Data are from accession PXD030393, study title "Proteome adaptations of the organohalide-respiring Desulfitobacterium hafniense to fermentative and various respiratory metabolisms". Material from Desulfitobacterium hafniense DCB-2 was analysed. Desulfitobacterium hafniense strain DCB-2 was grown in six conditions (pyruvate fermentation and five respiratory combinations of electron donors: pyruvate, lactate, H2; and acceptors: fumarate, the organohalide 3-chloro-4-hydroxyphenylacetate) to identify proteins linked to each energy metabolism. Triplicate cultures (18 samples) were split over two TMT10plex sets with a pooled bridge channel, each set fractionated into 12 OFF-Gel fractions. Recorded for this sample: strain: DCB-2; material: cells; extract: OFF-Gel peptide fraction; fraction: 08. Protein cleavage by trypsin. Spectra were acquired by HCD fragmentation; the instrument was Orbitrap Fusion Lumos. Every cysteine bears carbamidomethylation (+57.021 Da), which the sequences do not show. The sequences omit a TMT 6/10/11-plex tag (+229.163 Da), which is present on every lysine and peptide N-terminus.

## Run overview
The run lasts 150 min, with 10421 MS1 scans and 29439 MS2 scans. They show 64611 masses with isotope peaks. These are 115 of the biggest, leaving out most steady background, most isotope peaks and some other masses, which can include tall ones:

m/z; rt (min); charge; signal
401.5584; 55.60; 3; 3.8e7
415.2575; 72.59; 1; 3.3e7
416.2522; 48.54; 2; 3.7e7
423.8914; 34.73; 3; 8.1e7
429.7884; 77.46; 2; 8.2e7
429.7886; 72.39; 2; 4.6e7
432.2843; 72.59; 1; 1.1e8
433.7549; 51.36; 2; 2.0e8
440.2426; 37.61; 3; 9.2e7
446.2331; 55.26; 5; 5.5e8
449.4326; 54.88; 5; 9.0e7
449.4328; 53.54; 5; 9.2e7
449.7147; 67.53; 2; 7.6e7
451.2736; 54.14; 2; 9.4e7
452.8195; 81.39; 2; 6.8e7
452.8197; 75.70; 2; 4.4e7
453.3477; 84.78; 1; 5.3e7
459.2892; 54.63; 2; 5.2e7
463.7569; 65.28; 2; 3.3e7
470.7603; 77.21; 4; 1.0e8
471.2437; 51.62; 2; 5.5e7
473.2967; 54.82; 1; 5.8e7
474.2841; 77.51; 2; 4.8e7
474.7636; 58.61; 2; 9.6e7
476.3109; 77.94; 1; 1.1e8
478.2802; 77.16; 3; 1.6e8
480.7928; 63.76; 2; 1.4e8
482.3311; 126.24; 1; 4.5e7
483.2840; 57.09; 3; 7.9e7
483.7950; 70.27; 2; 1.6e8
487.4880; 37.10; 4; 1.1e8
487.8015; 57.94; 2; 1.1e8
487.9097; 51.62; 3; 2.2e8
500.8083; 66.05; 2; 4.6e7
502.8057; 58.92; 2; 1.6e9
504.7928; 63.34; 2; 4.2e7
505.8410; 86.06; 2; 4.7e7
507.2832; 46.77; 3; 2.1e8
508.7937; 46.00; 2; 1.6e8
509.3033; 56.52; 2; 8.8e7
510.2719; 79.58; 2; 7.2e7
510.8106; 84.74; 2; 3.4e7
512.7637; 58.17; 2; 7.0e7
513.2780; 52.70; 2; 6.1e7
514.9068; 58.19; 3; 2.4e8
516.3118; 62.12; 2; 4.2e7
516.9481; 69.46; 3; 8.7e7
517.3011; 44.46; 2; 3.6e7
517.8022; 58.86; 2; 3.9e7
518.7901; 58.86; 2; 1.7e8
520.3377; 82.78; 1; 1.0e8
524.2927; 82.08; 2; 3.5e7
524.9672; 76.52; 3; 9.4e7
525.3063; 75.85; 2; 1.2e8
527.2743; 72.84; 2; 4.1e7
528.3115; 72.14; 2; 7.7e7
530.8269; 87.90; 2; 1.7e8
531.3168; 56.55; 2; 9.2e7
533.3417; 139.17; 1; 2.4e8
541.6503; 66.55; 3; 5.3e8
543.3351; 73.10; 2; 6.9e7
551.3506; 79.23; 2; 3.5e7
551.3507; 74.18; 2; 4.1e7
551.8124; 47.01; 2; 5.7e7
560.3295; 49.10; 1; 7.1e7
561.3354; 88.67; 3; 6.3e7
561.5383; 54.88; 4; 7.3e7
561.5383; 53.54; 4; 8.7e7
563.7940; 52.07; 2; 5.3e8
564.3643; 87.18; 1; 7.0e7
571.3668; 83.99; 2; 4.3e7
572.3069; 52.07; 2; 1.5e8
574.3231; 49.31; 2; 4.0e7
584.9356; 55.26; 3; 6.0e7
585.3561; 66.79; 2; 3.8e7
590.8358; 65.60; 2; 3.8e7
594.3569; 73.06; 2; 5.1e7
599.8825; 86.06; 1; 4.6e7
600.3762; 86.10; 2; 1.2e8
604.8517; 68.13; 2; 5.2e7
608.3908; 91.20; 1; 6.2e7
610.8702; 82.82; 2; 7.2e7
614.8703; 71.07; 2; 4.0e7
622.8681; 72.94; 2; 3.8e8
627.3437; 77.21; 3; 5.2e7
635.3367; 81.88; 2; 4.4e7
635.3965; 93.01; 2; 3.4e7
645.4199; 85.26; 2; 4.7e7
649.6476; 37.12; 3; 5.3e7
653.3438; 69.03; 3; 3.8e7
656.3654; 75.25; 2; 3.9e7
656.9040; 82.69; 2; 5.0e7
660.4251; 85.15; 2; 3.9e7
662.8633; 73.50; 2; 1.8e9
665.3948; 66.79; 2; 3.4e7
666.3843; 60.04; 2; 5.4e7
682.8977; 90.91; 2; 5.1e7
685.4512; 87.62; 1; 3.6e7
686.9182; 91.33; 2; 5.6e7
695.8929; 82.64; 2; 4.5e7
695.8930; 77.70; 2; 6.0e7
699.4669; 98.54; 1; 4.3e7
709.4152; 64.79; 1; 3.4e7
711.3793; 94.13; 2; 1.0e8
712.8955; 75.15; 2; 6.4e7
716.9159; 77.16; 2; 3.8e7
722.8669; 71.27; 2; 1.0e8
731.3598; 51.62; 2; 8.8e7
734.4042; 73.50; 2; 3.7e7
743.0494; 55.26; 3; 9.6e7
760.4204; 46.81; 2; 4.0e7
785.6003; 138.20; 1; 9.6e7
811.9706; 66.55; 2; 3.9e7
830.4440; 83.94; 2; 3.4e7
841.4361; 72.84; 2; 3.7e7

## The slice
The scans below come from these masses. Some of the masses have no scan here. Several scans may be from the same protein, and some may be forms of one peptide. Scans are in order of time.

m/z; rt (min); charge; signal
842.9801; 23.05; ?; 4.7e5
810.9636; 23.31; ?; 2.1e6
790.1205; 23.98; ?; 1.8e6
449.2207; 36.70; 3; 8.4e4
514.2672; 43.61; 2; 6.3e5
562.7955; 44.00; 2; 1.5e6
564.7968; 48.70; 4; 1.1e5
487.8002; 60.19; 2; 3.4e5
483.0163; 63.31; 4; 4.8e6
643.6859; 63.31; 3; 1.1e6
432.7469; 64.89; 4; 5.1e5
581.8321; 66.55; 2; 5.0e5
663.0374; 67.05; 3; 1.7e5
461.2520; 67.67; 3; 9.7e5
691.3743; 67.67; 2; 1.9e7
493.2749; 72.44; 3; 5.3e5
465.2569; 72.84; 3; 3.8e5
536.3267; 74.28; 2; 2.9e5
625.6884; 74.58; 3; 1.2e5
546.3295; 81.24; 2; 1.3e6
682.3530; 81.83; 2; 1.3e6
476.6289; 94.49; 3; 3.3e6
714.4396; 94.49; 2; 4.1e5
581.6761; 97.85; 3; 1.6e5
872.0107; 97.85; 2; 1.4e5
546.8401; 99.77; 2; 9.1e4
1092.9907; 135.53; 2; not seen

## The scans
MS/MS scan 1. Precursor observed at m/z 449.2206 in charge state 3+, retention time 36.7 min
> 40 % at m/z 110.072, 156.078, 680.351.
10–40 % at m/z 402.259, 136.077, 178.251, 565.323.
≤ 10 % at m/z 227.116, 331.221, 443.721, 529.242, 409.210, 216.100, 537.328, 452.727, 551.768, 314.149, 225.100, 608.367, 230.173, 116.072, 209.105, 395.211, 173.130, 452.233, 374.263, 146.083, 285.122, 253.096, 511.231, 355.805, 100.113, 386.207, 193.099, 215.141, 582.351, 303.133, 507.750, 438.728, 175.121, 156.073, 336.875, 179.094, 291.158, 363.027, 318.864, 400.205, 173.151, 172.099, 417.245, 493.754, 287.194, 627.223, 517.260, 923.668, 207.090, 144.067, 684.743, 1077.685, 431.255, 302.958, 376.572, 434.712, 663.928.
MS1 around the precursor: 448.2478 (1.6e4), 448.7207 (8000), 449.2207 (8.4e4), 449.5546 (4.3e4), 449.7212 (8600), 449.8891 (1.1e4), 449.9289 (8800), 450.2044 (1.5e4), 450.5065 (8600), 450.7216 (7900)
Possible sequences:
  TAYDHSQSAH (0.99)
Peak labels:
ion	m/z
imm H	110.072
y1	156.078
b4	680.351
b2	402.259
imm Y	136.077
b3	565.323
y2	227.116
b1	331.221
b6-H2O++	443.721
y5	529.242
b5++	409.210
internal SQ	216.100
a3	537.328
b6++	452.727
y3	314.149
internal HS	225.100
whole tag	230.173
y2-H2O	209.105
a2	374.263
internal SQS-H2O	285.122
internal DH	253.096
y5-H2O	511.231
internal SQS	303.133
b7-H2O++	507.750
b5-H2O++	400.205
internal HS-H2O	207.090

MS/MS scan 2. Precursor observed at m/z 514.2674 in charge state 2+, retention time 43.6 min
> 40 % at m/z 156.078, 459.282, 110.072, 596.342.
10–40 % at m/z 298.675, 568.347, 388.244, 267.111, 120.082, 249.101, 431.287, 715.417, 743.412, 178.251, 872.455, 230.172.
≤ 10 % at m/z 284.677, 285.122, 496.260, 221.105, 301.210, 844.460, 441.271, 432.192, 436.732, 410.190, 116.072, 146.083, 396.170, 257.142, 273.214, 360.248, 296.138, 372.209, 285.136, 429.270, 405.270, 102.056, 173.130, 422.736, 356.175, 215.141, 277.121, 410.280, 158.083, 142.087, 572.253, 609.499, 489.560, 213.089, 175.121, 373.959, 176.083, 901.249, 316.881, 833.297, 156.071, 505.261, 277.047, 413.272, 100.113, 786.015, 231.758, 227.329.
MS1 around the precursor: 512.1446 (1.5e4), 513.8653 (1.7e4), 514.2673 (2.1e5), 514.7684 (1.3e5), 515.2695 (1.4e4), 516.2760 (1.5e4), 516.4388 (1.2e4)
Possible sequences:
  ASAHFEH (0.98)
Peak labels:
ion	m/z
y1	156.078
b3	459.282
imm H	110.072
b4	596.342
b4++	298.675
a4	568.347
b2	388.244
y2-H2O	267.111
imm F	120.082
a3	431.287
a5	715.417
b5	743.412
b6	872.455
whole tag	230.172
y2	285.122
b1	301.210
a6	844.460
b3-H2O	441.271
y3	432.192
b6++	436.732
internal HF-CO	257.142
a1	273.214
a2	360.248
internal SAH	296.138
b5++	372.209
internal HF	285.136
imm E	102.056
internal AHF	356.175
internal FE	277.121
prec-H2O++	505.261

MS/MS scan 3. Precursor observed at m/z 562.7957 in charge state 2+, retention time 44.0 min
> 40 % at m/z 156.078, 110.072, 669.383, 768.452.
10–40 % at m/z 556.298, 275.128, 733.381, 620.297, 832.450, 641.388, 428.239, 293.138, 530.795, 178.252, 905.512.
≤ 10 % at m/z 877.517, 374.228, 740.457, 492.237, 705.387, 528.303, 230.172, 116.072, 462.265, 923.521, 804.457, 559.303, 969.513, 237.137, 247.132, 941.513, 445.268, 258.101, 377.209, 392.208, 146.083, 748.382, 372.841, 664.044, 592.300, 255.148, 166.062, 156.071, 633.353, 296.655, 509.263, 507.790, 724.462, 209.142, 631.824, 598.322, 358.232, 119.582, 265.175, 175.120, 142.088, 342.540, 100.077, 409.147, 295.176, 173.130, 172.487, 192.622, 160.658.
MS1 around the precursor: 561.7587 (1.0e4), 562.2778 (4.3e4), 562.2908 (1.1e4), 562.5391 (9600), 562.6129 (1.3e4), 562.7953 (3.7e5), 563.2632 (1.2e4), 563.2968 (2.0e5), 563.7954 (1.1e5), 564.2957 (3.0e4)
Possible sequences:
  M(ox)DQIVHH (0.99)
Peak labels:
ion	m/z
y1	156.078
imm H	110.072
b4-CH4SO	669.383
b5-CH4SO	768.452
b3-CH4SO	556.298
y2-H2O	275.128
b4	733.381
b3	620.297
b5	832.450
b2-CH4SO	428.239
y2	293.138
prec-CH4SO++	530.795
b6-CH4SO	905.512
b2	492.237
a4	705.387
whole tag	230.172
a5	804.457
b6	969.513
internal VH	237.137
a6	941.513
b1	377.209
y3	392.208
y6	748.382
a3	592.300
y5	633.353
internal VH-CO	209.142

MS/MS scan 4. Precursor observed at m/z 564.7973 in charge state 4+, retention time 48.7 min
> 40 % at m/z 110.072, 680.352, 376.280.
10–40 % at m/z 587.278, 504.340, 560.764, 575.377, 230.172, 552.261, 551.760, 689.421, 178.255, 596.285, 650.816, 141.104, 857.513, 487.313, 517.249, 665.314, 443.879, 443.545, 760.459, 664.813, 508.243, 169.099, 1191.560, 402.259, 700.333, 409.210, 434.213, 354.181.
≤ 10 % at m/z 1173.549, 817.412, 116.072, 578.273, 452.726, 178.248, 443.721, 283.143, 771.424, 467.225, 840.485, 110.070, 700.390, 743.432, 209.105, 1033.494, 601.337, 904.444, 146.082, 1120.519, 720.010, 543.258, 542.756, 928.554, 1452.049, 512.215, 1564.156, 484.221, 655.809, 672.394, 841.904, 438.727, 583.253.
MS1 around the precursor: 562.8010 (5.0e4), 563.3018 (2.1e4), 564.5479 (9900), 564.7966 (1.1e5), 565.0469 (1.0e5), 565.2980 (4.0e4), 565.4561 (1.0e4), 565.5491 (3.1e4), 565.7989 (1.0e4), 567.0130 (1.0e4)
Relative to scan 1, the neutral mass is about 910.52 Da heavier. The peaks in common include that scan's b2, b4, b5++ and b6++.
Possible sequences:
  TAYDHSQ(deam)SAHAPANAQK (0.99)
Peak labels:
ion	m/z
imm H	110.072
b4	680.352
y1	376.280
b9-H2O++	587.278
y2	504.340
b8++	560.764
y3	575.377
whole tag	230.172
b8-H2O++ isotope	552.261
b8-H2O++	551.760
y4	689.421
b9++	596.285
internal AP-CO	141.104
y6	857.513
y2-NH3	487.313
b7++	517.249
b10++ isotope	665.314
b10+++ isotope	443.879
b10+++	443.545
y5	760.459
b10++	664.813
b7-H2O++	508.243
internal AP	169.099
b9	1191.560
b2	402.259
b11++	700.333
b5++	409.210
internal APAN	354.181
b9-H2O	1173.549
b5	817.412
b6++	452.726
b6-H2O++	443.721
internal PAN	283.143
b11+++	467.225
y6-NH3	840.485
y5-NH3	743.432
internal AH	209.105
b7	1033.494
b6	904.444
b8	1120.519
y7	928.554
b10-H2O++	655.809
y4-NH3	672.394

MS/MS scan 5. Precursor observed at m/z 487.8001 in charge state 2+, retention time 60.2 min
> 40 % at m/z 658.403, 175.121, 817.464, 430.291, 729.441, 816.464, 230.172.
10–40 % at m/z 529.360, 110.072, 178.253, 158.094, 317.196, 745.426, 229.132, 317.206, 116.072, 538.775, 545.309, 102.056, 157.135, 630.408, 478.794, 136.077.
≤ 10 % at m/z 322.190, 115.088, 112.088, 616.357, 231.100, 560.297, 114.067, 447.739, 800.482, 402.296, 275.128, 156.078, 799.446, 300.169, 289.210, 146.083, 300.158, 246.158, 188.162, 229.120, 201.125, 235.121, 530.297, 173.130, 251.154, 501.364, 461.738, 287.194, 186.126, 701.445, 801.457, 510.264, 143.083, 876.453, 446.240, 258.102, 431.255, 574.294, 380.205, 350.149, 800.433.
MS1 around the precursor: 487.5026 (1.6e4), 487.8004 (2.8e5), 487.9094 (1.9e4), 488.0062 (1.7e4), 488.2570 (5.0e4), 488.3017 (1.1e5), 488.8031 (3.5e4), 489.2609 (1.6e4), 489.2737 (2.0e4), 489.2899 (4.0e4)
Possible sequences:
  SLVEAAR (0.99)
Peak labels:
ion	m/z
b4	658.403
y1	175.121
b2	430.291
b5	729.441
whole tag	230.172
b3	529.360
y1-NH3	158.094
y3	317.196
y2-NH3	229.132
b1	317.206
y5	545.309
imm E	102.056
a4	630.408
prec-H2O++	478.794
internal AA-CO	115.088
imm R-NH3	112.088
b6	800.482
a2	402.296
y3-NH3	300.169
a1	289.210
internal VEA	300.158
y2	246.158
internal VE	229.120
internal VE-CO	201.125
a3	501.364
a5	701.445
internal AA	143.083
y4	446.240

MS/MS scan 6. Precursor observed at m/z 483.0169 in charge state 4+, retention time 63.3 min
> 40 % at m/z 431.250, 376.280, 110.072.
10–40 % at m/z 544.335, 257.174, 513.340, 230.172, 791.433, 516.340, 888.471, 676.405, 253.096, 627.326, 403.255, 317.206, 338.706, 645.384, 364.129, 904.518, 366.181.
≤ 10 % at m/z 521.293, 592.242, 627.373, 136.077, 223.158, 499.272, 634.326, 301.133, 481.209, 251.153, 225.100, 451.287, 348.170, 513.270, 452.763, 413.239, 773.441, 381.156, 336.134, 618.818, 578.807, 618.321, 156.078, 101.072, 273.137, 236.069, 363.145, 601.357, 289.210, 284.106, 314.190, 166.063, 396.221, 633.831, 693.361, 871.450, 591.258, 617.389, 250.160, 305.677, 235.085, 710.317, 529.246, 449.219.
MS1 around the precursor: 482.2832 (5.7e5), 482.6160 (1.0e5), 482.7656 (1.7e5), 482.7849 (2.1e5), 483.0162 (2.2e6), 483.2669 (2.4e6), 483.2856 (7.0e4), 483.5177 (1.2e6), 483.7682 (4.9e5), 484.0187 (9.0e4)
Possible sequences:
  SNLTQDHLDYHK (0.99)
Peak labels:
ion	m/z
b2	431.250
y1	376.280
imm H	110.072
b3	544.335
y2++	257.174
y2	513.340
whole tag	230.172
y4	791.433
a3	516.340
b6	888.471
y3	676.405
internal DH	253.096
b9++	627.326
a2	403.255
b1	317.206
y3++	338.706
b4	645.384
y5	904.518
internal DHL	366.181
y6++	521.293
b4-H2O	627.373
imm Y	136.077
internal HL-CO	223.158
y8-NH3++	634.326
internal YH	301.133
internal DHLD	481.209
internal HL	251.153
internal DH-CO	225.100
b7++	513.270
y5++	452.763
b2-H2O	413.239
b5	773.441
internal QDH	381.156
b9-NH3++	618.818
y7++	578.807
b9-H2O++	618.321
imm Q	101.072
internal YH-CO	273.137
a1	289.210
y4++	396.221
y8-H2O++	633.831
y9++	693.361
b6-NH3	871.450
a4	617.389
internal HLDY	529.246

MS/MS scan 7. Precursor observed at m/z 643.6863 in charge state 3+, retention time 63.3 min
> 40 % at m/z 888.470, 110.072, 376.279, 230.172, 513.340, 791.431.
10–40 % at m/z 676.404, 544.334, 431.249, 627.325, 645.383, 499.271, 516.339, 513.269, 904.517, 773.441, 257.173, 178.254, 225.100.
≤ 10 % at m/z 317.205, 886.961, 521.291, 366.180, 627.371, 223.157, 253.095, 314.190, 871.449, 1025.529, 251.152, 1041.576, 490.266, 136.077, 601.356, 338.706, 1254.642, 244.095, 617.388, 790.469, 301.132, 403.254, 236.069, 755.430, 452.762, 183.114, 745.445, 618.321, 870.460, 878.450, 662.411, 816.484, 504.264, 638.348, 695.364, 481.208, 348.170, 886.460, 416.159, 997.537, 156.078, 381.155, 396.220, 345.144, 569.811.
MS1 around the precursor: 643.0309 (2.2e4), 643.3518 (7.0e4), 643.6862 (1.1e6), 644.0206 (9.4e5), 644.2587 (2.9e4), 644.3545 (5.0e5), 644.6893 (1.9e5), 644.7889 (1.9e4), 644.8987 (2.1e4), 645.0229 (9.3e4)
The same neutral mass as scan 6, in a different charge state and at about the same time. Shared peaks include that scan's y2++, y3, y3++, y4, y4++, y5, y5++ and y6++.
Possible sequences:
  SNLTQDHLDYHK (0.99)
Peak labels:
ion	m/z
b6	888.470
imm H	110.072
y1	376.279
whole tag	230.172
y2	513.340
y4	791.431
y3	676.404
b3	544.334
b2	431.249
b9++	627.325
b4	645.383
a3	516.339
b7++	513.269
y5	904.517
b5	773.441
y2++	257.173
internal DH-CO	225.100
b1	317.205
y6++	521.291
internal DHL	366.180
b4-H2O	627.371
internal HL-CO	223.157
internal DH	253.095
b6-NH3	871.449
b7	1025.529
internal HL	251.152
y6	1041.576
imm Y	136.077
y3++	338.706
internal QD	244.095
a4	617.388
internal YH	301.132
a2	403.254
b5-H2O	755.430
y5++	452.762
a5	745.445
b9-H2O++	618.321
b6-H2O	870.460
b7-H2O++	504.264
internal DHLD	481.208
internal DYH	416.159
a7	997.537
internal QDH	381.155
y4++	396.220
internal TQD	345.144
b8++	569.811

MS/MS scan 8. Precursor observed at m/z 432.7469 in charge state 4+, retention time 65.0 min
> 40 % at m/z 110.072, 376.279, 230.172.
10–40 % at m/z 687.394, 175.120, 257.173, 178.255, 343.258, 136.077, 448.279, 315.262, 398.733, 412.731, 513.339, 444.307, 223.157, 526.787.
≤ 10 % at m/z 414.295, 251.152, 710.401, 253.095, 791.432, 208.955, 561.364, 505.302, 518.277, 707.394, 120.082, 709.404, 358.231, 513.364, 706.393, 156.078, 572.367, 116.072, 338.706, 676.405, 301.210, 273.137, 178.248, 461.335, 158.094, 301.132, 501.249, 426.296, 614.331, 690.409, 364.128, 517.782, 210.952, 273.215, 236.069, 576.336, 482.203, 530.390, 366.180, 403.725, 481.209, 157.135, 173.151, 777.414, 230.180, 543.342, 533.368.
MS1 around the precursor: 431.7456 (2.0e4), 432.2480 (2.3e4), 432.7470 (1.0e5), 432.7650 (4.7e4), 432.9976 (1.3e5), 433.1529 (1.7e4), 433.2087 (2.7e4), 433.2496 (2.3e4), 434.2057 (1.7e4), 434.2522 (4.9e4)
Relative to scan 7, the neutral mass is about 201.08 Da lighter. Shared peaks include that scan's y1, y2, y2++, y3, y3++ and y4. Shifted by that mass, divided by the ion's charge: scan 7's b3 to 343.258 (b1 here), b4 to 444.307 (b2 here), b5 to 572.367 (b3 here), b6 to 687.394 (b4 here), b7++ to 412.731 (b5++ here).
Possible sequences:
  LTQDHLDYHK (0.99)
Peak labels:
ion	m/z
imm H	110.072
y1	376.279
whole tag	230.172
b4	687.394
y2++	257.173
b1	343.258
imm Y	136.077
a1	315.262
b5++	412.731
y2	513.339
b2	444.307
internal HL-CO	223.157
b7++	526.787
internal HL	251.152
internal DH	253.095
y4	791.432
b7-NH3++	518.277
b3	572.367
y3++	338.706
y3	676.405
internal YH-CO	273.137
internal YH	301.132
b2-H2O	426.296
b7-H2O++	517.782
internal TQDH	482.203
internal DHL	366.180
b5-H2O++	403.725
internal DHLD	481.209

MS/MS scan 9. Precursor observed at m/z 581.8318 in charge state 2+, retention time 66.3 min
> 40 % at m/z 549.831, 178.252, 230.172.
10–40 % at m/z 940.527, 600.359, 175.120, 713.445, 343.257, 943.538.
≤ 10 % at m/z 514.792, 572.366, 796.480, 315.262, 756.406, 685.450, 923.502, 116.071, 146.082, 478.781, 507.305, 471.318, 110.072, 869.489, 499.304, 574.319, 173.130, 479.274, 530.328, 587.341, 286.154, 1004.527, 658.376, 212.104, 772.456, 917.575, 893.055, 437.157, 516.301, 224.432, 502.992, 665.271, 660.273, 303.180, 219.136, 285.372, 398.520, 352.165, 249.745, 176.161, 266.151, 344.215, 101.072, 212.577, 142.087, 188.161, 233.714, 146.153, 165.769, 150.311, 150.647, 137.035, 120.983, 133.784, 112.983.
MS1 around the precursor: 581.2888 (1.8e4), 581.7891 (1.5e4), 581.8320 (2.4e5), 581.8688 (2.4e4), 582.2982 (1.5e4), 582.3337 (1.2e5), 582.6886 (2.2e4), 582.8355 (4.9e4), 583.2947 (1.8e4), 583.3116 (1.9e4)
Possible sequences:
  IQELM(ox)QR (0.98)
Peak labels:
ion	m/z
prec-CH4SO++	549.831
whole tag	230.172
b3	600.359
y1	175.120
b4	713.445
b1	343.257
a3	572.366
b5-CH4SO	796.480
a1	315.262
y6-CH4SO	756.406
a4	685.450
b2	471.318
y4-CH4SO	499.304
y2-NH3	286.154
y2	303.180
imm Q	101.072

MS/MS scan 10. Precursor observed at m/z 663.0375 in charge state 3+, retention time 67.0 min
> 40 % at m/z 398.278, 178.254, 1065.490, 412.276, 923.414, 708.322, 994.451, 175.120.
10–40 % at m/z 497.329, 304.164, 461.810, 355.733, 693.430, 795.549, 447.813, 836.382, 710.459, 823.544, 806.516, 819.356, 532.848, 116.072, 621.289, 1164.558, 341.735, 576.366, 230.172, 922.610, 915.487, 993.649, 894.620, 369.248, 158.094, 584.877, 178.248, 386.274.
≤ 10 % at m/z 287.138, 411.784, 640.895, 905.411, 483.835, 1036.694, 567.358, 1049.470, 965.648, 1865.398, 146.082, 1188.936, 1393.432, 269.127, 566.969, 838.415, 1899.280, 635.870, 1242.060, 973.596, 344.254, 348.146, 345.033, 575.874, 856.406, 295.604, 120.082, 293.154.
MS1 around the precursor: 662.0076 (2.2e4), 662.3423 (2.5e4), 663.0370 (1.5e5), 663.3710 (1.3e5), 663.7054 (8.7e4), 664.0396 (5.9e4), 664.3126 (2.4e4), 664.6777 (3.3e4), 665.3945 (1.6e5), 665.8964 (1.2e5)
Possible sequences:
  RPINLVAASQSSTEER (0.99)
Peak labels:
ion	m/z
y10	1065.490
b5++	412.276
y8	923.414
y6	708.322
y9	994.451
y1	175.120
b7++	497.329
y2	304.164
b6++	461.810
b4++	355.733
b4-NH3	693.430
a5	795.549
y7	836.382
b4	710.459
b5	823.544
b5-NH3	806.516
y7-NH3	819.356
b8++	532.848
y5	621.289
y11	1164.558
b9++	576.366
whole tag	230.172
b6	922.610
b7	993.649
a6	894.620
y1-NH3	158.094
b1	386.274
y2-NH3	287.138
y8-H2O	905.411
b9-H2O++	567.358
a7	965.648

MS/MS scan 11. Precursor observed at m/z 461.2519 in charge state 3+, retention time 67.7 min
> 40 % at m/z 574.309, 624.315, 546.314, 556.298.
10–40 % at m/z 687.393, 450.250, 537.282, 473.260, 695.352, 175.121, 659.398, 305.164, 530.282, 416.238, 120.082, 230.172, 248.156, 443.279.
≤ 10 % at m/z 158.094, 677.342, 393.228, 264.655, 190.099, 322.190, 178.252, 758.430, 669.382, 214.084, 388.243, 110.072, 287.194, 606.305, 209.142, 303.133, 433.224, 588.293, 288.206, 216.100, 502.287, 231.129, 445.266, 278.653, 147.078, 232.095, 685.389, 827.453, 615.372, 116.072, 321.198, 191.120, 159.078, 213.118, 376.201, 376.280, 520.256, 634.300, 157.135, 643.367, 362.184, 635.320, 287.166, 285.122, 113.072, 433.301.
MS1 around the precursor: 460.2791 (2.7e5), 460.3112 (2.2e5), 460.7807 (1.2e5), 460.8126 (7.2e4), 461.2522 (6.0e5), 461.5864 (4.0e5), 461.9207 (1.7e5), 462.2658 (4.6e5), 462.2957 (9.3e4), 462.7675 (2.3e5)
Possible sequences:
  GEGTLASSGAFR (0.99)
Peak labels:
ion	m/z
b4	574.309
y6	624.315
a4	546.314
b4-H2O	556.298
b5	687.393
y4	450.250
y5	537.282
b3	473.260
y7	695.352
y1	175.121
a5	659.398
y2-NH3	305.164
b2	416.238
imm F	120.082
whole tag	230.172
y1-NH3	158.094
y7-H2O	677.342
y3	393.228
y2	322.190
b6	758.430
b5-H2O	669.382
internal SSG-H2O	214.084
a2	388.243
b1	287.194
y6-H2O	606.305
internal ASSG	303.133
y4-NH3	433.224
internal SGA	216.100
a3	445.266
internal SSG	232.095
b7-H2O	827.453
internal GT	159.078
y3-NH3	376.201
y5-NH3	520.256

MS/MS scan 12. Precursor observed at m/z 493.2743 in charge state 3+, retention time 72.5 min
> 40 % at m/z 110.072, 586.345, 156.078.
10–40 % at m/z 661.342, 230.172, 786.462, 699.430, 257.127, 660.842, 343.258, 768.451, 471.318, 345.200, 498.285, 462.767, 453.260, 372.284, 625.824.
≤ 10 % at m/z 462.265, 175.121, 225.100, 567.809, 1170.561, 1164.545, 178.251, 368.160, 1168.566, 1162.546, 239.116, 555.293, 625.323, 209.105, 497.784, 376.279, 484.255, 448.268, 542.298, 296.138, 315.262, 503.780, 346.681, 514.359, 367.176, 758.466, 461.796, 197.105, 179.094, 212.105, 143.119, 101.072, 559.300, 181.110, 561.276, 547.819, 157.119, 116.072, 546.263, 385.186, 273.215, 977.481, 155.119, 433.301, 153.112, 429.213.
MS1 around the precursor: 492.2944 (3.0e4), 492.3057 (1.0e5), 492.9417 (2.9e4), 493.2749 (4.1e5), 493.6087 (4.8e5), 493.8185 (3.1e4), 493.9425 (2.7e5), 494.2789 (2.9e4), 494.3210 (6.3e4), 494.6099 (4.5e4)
Possible sequences:
  LQDISHAVQTH (0.99)
Peak labels:
ion	m/z
imm H	110.072
b3	586.345
y1	156.078
whole tag	230.172
b5	786.462
b4	699.430
y2	257.127
b1	343.258
b5-H2O	768.451
b2	471.318
b6++ isotope	462.767
b6-H2O++	453.260
b6++	462.265
internal SH	225.100
y3-NH3	368.160
y2-H2O	239.116
y5	555.293
internal HA	209.105
b7++	497.784
y4	484.255
internal SHA	296.138
a1	315.262
y6++	346.681
y3-H2O	367.176
a5	758.466
internal SH-CO	197.105
imm Q	101.072
internal HA-CO	181.110
y3	385.186

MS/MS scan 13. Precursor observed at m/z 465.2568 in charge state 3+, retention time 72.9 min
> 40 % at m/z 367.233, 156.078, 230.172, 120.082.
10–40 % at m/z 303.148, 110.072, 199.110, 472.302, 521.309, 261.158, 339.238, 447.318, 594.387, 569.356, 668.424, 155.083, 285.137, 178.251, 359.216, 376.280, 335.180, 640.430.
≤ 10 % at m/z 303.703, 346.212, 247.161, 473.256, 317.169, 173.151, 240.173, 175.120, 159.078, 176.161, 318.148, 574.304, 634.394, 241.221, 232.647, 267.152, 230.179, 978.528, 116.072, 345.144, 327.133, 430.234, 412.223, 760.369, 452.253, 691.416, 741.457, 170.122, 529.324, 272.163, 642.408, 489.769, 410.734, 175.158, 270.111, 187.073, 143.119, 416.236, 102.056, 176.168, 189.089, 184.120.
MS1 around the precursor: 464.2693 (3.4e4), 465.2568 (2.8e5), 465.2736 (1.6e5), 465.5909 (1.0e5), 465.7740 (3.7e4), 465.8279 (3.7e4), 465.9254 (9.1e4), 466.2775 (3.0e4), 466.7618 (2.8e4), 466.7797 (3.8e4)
Possible sequences:
  HPGLGETGIFH (0.99)
Peak labels:
ion	m/z
b1	367.233
y1	156.078
whole tag	230.172
imm F	120.082
y2	303.148
imm H	110.072
b3	521.309
b3++	261.158
a1	339.238
internal PG	155.083
y2-H2O	285.137
b5++	346.212
y4	473.256
internal TG	159.078
y5	574.304
b4	634.394
b2++	232.647
b8	978.528
internal GETG	345.144
y7	760.369
b7-H2O++	452.253
b5	691.416
internal TGI	272.163
b8++	489.769
b6++	410.734
internal GE	187.073
y3	416.236
imm E	102.056
b1++	184.120

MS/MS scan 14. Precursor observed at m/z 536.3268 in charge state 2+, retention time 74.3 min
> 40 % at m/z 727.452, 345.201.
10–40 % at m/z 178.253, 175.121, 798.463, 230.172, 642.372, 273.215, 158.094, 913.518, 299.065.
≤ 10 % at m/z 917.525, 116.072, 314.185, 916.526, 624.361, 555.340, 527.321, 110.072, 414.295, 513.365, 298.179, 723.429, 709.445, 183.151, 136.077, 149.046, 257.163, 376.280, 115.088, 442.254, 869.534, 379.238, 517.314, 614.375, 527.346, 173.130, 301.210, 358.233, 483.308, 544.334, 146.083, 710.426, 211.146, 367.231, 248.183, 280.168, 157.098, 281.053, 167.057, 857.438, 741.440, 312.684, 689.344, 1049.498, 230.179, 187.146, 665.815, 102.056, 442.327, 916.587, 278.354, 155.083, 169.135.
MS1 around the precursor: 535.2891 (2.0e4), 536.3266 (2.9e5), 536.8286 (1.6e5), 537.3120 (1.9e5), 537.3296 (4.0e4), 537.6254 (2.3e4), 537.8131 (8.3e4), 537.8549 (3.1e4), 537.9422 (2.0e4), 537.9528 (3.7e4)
Possible sequences:
  DPLSVGVR (0.99)
Peak labels:
ion	m/z
y7	727.452
b1	345.201
y1	175.121
b6	798.463
whole tag	230.172
b4	642.372
y1-NH3	158.094
y3-NH3	314.185
b4-H2O	624.361
b3	555.340
prec-H2O++	527.321
internal PLS	298.179
b5-H2O	723.429
y7-H2O	709.445
internal PL-CO	183.151
y2-NH3	257.163
b2	442.254
y5	517.314
a4	614.375
a3	527.346
y7-NH3	710.426
internal PL	211.146
internal PLS-H2O	280.168
internal VG	157.098
b5	741.440

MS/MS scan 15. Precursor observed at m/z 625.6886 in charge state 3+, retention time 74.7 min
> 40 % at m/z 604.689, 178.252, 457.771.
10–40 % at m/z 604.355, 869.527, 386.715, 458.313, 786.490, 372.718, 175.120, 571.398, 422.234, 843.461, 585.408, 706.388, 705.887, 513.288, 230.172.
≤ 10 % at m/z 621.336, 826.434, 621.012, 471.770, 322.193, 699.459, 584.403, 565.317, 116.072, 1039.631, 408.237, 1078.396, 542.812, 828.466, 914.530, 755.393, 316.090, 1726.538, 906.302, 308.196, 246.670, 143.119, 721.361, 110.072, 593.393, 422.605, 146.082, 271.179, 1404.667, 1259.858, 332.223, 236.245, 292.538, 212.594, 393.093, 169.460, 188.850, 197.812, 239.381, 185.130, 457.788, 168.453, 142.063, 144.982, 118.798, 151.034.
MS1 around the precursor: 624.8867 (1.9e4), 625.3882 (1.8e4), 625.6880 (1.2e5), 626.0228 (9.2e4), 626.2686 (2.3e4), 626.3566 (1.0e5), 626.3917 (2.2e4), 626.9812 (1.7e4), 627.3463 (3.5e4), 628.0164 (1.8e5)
Possible sequences:
  RQEEAVM(ox)SQIGLLR (0.99)
Peak labels:
ion	m/z
prec-CH4SO+++	604.355
y8-CH4SO	869.527
b4++	386.715
y4	458.313
y7	786.490
y1	175.120
y5	571.398
b5++	422.234
b5	843.461
whole tag	230.172
b5-NH3	826.434
b6++	471.770
b3++	322.193
y6	699.459
y10-CH4SO	1039.631
b4-NH3	755.393
y2-NH3	271.179

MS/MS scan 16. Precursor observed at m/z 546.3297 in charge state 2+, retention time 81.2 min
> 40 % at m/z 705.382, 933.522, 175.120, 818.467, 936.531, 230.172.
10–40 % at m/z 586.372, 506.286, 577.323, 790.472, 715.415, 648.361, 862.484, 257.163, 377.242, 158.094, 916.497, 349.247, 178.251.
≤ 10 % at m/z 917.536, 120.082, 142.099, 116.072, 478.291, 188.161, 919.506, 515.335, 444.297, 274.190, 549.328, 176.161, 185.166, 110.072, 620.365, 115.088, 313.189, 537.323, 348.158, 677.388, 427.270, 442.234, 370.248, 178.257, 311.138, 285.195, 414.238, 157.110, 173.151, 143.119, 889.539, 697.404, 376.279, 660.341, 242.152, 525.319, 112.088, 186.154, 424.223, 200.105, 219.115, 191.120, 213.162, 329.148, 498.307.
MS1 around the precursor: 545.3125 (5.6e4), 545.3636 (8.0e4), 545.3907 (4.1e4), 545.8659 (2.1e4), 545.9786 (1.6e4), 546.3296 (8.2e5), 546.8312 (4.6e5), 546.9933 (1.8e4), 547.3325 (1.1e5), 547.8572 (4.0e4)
Possible sequences:
  FEAAGLVR (0.99)
Peak labels:
ion	m/z
b5	705.382
y1	175.120
b6	818.467
whole tag	230.172
y6	586.372
b2	506.286
b3	577.323
a6	790.472
y7	715.415
b4	648.361
y2-NH3	257.163
b1	377.242
y1-NH3	158.094
a1	349.247
b7	917.536
imm F	120.082
a2	478.291
y5	515.335
y4	444.297
y2	274.190
a3	549.328
internal LV-CO	185.166
a4	620.365
internal AAGL	313.189
prec-H2O++	537.323
a5	677.388
y4-NH3	427.270
y3-NH3	370.248
y1-H2O	157.110
a7	889.539
y7-H2O	697.404
internal AGL	242.152
imm R-NH3	112.088
internal AAG	200.105
internal LV	213.162
internal EAAG	329.148
y5-NH3	498.307

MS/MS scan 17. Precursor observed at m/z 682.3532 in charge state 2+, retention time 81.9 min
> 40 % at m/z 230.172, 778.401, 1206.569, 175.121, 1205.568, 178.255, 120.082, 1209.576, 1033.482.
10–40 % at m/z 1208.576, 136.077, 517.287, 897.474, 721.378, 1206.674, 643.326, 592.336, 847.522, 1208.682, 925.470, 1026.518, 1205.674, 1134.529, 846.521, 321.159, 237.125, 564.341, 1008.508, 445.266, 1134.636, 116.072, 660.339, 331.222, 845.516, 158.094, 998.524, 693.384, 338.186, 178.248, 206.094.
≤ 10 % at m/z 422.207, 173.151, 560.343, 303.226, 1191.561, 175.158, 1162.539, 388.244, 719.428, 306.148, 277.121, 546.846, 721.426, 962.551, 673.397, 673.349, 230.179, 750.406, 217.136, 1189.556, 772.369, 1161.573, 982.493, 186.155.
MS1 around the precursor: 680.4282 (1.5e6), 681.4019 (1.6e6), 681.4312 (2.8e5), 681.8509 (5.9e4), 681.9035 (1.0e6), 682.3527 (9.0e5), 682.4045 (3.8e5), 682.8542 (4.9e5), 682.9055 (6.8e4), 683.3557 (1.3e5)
Possible sequences:
  TGGFEGFTYR (0.99)
Peak labels:
ion	m/z
whole tag	230.172
b6	778.401
y1	175.121
imm F	120.082
y9	1033.482
imm Y	136.077
a7	897.474
b5	721.378
y5	643.326
b4	592.336
b7	925.470
b8	1026.518
y2-NH3	321.159
a4	564.341
b8-H2O	1008.508
b3	445.266
b1	331.222
y1-NH3	158.094
a8	998.524
a5	693.384
y2	338.186
y3-NH3	422.207
a1	303.226
b2	388.244
internal GFT	306.148
prec-H2O++	673.349
a6	750.406
y6	772.369

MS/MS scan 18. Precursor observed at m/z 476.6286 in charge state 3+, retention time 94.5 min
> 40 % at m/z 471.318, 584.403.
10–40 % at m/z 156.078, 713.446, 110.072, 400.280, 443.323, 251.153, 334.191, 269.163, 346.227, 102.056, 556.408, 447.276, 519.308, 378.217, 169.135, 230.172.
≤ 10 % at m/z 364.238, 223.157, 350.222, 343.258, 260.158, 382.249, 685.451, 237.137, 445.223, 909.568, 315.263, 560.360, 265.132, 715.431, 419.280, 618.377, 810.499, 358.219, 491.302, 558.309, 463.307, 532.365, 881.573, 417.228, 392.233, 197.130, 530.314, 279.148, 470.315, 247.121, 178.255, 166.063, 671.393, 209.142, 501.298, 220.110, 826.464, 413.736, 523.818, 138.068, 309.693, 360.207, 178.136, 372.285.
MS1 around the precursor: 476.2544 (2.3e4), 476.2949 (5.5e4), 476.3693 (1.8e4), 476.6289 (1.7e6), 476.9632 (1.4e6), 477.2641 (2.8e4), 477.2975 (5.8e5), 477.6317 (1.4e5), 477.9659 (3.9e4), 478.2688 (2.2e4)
Possible sequences:
  IGALEPVHLLH (0.99)
Peak labels:
ion	m/z
b3	471.318
b4	584.403
y1	156.078
b5	713.446
imm H	110.072
b2	400.280
a3	443.323
y2-H2O	251.153
internal PVH	334.191
y2	269.163
imm E	102.056
a4	556.408
internal PVHL	447.276
y4	519.308
internal PV-CO	169.135
whole tag	230.172
y3-H2O	364.238
internal VHL	350.222
b1	343.258
y4++	260.158
y3	382.249
a5	685.451
internal VH	237.137
b7	909.568
a1	315.263
internal PVHLL	560.360
y6	715.431
y5	618.377
b6	810.499
y6++	358.219
internal VHLL	463.307
a7	881.573
internal PV	197.130
internal VH-CO	209.142
y4-H2O	501.298
y7-H2O	826.464
y7-H2O++	413.736
b8++	523.818
y1-H2O	138.068
y5++	309.693
a2	372.285

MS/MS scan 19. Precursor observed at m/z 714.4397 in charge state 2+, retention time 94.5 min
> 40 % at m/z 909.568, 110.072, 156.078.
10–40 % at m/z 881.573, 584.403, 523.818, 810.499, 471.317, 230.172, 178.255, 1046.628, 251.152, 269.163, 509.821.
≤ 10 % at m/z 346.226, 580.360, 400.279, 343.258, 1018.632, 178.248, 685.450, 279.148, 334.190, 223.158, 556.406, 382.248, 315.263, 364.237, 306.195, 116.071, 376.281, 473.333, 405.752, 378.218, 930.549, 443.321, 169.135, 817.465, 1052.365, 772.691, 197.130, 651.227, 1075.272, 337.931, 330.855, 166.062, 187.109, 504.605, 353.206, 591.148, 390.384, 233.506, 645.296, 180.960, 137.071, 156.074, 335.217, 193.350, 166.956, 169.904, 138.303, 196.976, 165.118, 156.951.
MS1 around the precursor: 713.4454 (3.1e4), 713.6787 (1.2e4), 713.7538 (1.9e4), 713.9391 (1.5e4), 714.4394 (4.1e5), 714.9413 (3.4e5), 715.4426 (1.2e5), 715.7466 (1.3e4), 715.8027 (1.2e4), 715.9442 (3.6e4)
The same neutral mass as scan 18, at another charge and at about the same time. Shared peaks include scan 18's b3, b4, b6, b7, b8++, y1, y2 and y3.
Possible sequences:
  IGALEPVHLLH (0.98)
Peak labels:
ion	m/z
b7	909.568
imm H	110.072
y1	156.078
a7	881.573
b4	584.403
b8++	523.818
b6	810.499
b3	471.317
whole tag	230.172
b8	1046.628
y2-H2O	251.152
y2	269.163
b9++	580.360
b2	400.279
b1	343.258
a8	1018.632
internal PVH	334.190
a4	556.406
y3	382.248
a1	315.263
y3-H2O	364.237
a3	443.321
internal PV-CO	169.135
internal PV	197.130

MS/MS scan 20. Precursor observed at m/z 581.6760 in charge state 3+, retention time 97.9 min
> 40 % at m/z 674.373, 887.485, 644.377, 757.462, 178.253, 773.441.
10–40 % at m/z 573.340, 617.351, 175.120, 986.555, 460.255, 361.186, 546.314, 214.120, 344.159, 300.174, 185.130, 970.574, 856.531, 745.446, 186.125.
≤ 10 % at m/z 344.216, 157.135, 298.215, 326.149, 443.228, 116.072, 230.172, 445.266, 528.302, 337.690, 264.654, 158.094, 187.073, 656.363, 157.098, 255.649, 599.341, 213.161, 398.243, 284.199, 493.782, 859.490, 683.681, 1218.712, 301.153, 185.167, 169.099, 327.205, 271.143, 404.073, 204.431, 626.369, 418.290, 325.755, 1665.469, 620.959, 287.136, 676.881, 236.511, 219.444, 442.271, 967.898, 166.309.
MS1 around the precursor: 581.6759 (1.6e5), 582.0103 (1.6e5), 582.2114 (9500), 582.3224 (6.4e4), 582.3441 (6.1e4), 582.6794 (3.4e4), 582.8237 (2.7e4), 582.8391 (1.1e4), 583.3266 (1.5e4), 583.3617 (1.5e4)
Possible sequences:
  NTTAGVNVIALVGER (0.99)
Peak labels:
ion	m/z
b5	674.373
b7	887.485
y6	644.377
y7	757.462
b6	773.441
y5	573.340
b4	617.351
y1	175.120
b8	986.555
y4	460.255
y3	361.186
b3	546.314
internal VN	214.120
y3-NH3	344.159
internal IA	185.130
y9	970.574
y8	856.531
a6	745.446
internal VN-CO	186.125
b1	344.216
internal IA-CO	157.135
internal IAL	298.215
y4-NH3	443.228
whole tag	230.172
b2	445.266
b3-H2O	528.302
y1-NH3	158.094
internal GE	187.073
b5-H2O	656.363
internal GV	157.098
b4-H2O	599.341
internal VI	213.161
internal NVIA	398.243
internal VIA	284.199
a7	859.490
internal VI-CO	185.167
internal NVI	327.205
internal GVN	271.143
y6-H2O	626.369
y2-NH3	287.136

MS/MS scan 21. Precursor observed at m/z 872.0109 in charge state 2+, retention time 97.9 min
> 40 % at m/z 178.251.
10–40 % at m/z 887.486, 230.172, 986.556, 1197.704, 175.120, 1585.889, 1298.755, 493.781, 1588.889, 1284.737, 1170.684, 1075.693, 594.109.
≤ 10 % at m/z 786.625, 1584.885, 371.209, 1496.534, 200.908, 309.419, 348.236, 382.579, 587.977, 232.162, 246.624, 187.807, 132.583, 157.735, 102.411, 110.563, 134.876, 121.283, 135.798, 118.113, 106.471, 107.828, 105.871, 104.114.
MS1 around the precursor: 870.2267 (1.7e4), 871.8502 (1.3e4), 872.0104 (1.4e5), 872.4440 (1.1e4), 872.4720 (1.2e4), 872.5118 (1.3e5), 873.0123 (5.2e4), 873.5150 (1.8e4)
Same neutral mass as scan 20, in a different charge state and at about the same time. The peaks in common include scan 20's b7, b8 and y1.
Possible sequences:
  NTTAGVNVIALVGER (0.90)
Peak labels:
ion	m/z
b7	887.486
whole tag	230.172
b8	986.556
y12	1197.704
y1	175.120
y13	1298.755
b10	1170.684

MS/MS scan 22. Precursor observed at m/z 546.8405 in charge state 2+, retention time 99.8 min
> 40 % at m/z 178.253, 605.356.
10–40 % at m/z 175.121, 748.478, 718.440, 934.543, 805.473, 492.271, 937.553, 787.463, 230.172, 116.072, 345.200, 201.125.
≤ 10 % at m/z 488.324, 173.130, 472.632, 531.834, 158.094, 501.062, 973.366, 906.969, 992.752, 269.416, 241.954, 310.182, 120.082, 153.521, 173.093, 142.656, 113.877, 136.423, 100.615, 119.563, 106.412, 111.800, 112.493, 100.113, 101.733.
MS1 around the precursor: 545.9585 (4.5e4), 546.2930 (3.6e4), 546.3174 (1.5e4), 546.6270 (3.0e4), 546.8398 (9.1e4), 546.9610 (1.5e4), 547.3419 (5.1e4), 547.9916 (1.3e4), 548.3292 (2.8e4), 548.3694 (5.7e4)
Possible sequences:
  DFLLSIR (0.85)
  something unlisted (0.15)
Peak labels:
ion	m/z
b3	605.356
y1	175.121
y6	748.478
b4	718.440
b5	805.473
b2	492.271
b5-H2O	787.463
whole tag	230.172
b1	345.200
internal LS	201.125
y4	488.324
internal LS-CO	173.130
y1-NH3	158.094
imm F	120.082

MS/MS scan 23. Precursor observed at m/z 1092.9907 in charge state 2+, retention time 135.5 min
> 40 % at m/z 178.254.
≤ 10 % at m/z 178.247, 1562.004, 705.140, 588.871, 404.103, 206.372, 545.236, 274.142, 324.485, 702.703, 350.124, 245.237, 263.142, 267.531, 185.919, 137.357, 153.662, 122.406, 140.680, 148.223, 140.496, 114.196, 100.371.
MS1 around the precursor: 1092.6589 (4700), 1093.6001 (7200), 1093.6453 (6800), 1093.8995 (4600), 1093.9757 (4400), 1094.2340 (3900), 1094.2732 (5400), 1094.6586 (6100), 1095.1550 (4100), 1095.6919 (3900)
Possible sequences: none found

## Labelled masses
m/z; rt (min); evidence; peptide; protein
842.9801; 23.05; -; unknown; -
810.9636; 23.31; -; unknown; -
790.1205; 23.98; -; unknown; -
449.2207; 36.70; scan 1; TAYDHSQSAH; Tail fiber protein (B8FZ58)
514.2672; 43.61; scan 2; ASAHFEH; map
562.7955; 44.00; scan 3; M(ox)DQIVHH; pckA
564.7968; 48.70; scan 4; TAYDHSQ(deam)SAHAPANAQK; Tail fiber protein (B8FZ58)
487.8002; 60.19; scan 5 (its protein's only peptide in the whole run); SLVEAAR; Transcriptional regulator, LysR family (B8FXL5) (rests on one peptide)
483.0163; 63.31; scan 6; SNLTQDHLDYHK; murE
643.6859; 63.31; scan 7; SNLTQDHLDYHK; murE
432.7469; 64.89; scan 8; LTQDHLDYHK; murE
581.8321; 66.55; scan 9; IQELM(ox)QR; succinate dehydrogenase (B8FW22)
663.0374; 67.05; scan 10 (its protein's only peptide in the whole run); RPINLVAASQSSTEER; hfq (rests on one peptide)
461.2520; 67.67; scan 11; GEGTLASSGAFR; pckA
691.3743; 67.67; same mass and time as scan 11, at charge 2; GEGTLASSGAFR; pckA
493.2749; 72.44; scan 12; LQDISHAVQTH; map
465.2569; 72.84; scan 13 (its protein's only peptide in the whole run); HPGLGETGIFH; Ferrous iron transport protein B (B8G0U1) (rests on one peptide)
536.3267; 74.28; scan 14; DPLSVGVR; Peptidase C14, ICE, catalytic subunit p20, active site (B8FTR3)
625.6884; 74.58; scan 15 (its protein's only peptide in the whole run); RQEEAVM(ox)SQIGLLR; ybeY (rests on one peptide)
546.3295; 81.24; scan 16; FEAAGLVR; succinate dehydrogenase (B8FW22)
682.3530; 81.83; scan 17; TGGFEGFTYR; pyridoxal kinase (B8FW67)
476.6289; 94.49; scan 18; IGALEPVHLLH; Rhamnan synthesis F (B8FVR3)
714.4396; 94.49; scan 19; IGALEPVHLLH; Rhamnan synthesis F (B8FVR3)
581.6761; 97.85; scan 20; NTTAGVNVIALVGER; Peptidase C14, ICE, catalytic subunit p20, active site (B8FTR3)
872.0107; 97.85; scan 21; NTTAGVNVIALVGER; Peptidase C14, ICE, catalytic subunit p20, active site (B8FTR3)
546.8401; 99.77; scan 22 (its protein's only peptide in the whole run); DFLLSIR; thiE (rests on one peptide)
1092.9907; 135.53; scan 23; unknown; -

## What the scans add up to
- Scans 1 and 4: 2 peptides of Tail fiber protein (Dhaf_4815, B8FZ58). These scans cover residues 148-164 of its 252 residues.
- Scans 2 and 12: 2 peptides of Methionine aminopeptidase (map, B8G1Y8). These scans cover residues 143-153 and 227-233 of its 248 residues.
- Scans 3 and 11: 2 peptides of Phosphoenolpyruvate carboxykinase (ATP) (pckA, B8FZX0). These scans cover residues 1-7 and 22-33 of its 513 residues.
- Scans 6, 7 and 8: 2 peptides of UDP-N-acetylmuramoyl-L-alanyl-D-glutamate--2,6-diaminopimelate ligase (murE, B8FT61). These scans cover residues 204-215 of its 495 residues.
- Scans 9 and 16: 2 peptides of succinate dehydrogenase (Dhaf_0744, B8FW22). These scans cover residues 144-151 and 476-482 of its 578 residues.
- Scans 14, 20 and 21: 2 peptides of Peptidase C14, ICE, catalytic subunit p20, active site (Dhaf_4147, B8FTR3). These scans cover residues 138-145 and 179-193 of its 433 residues.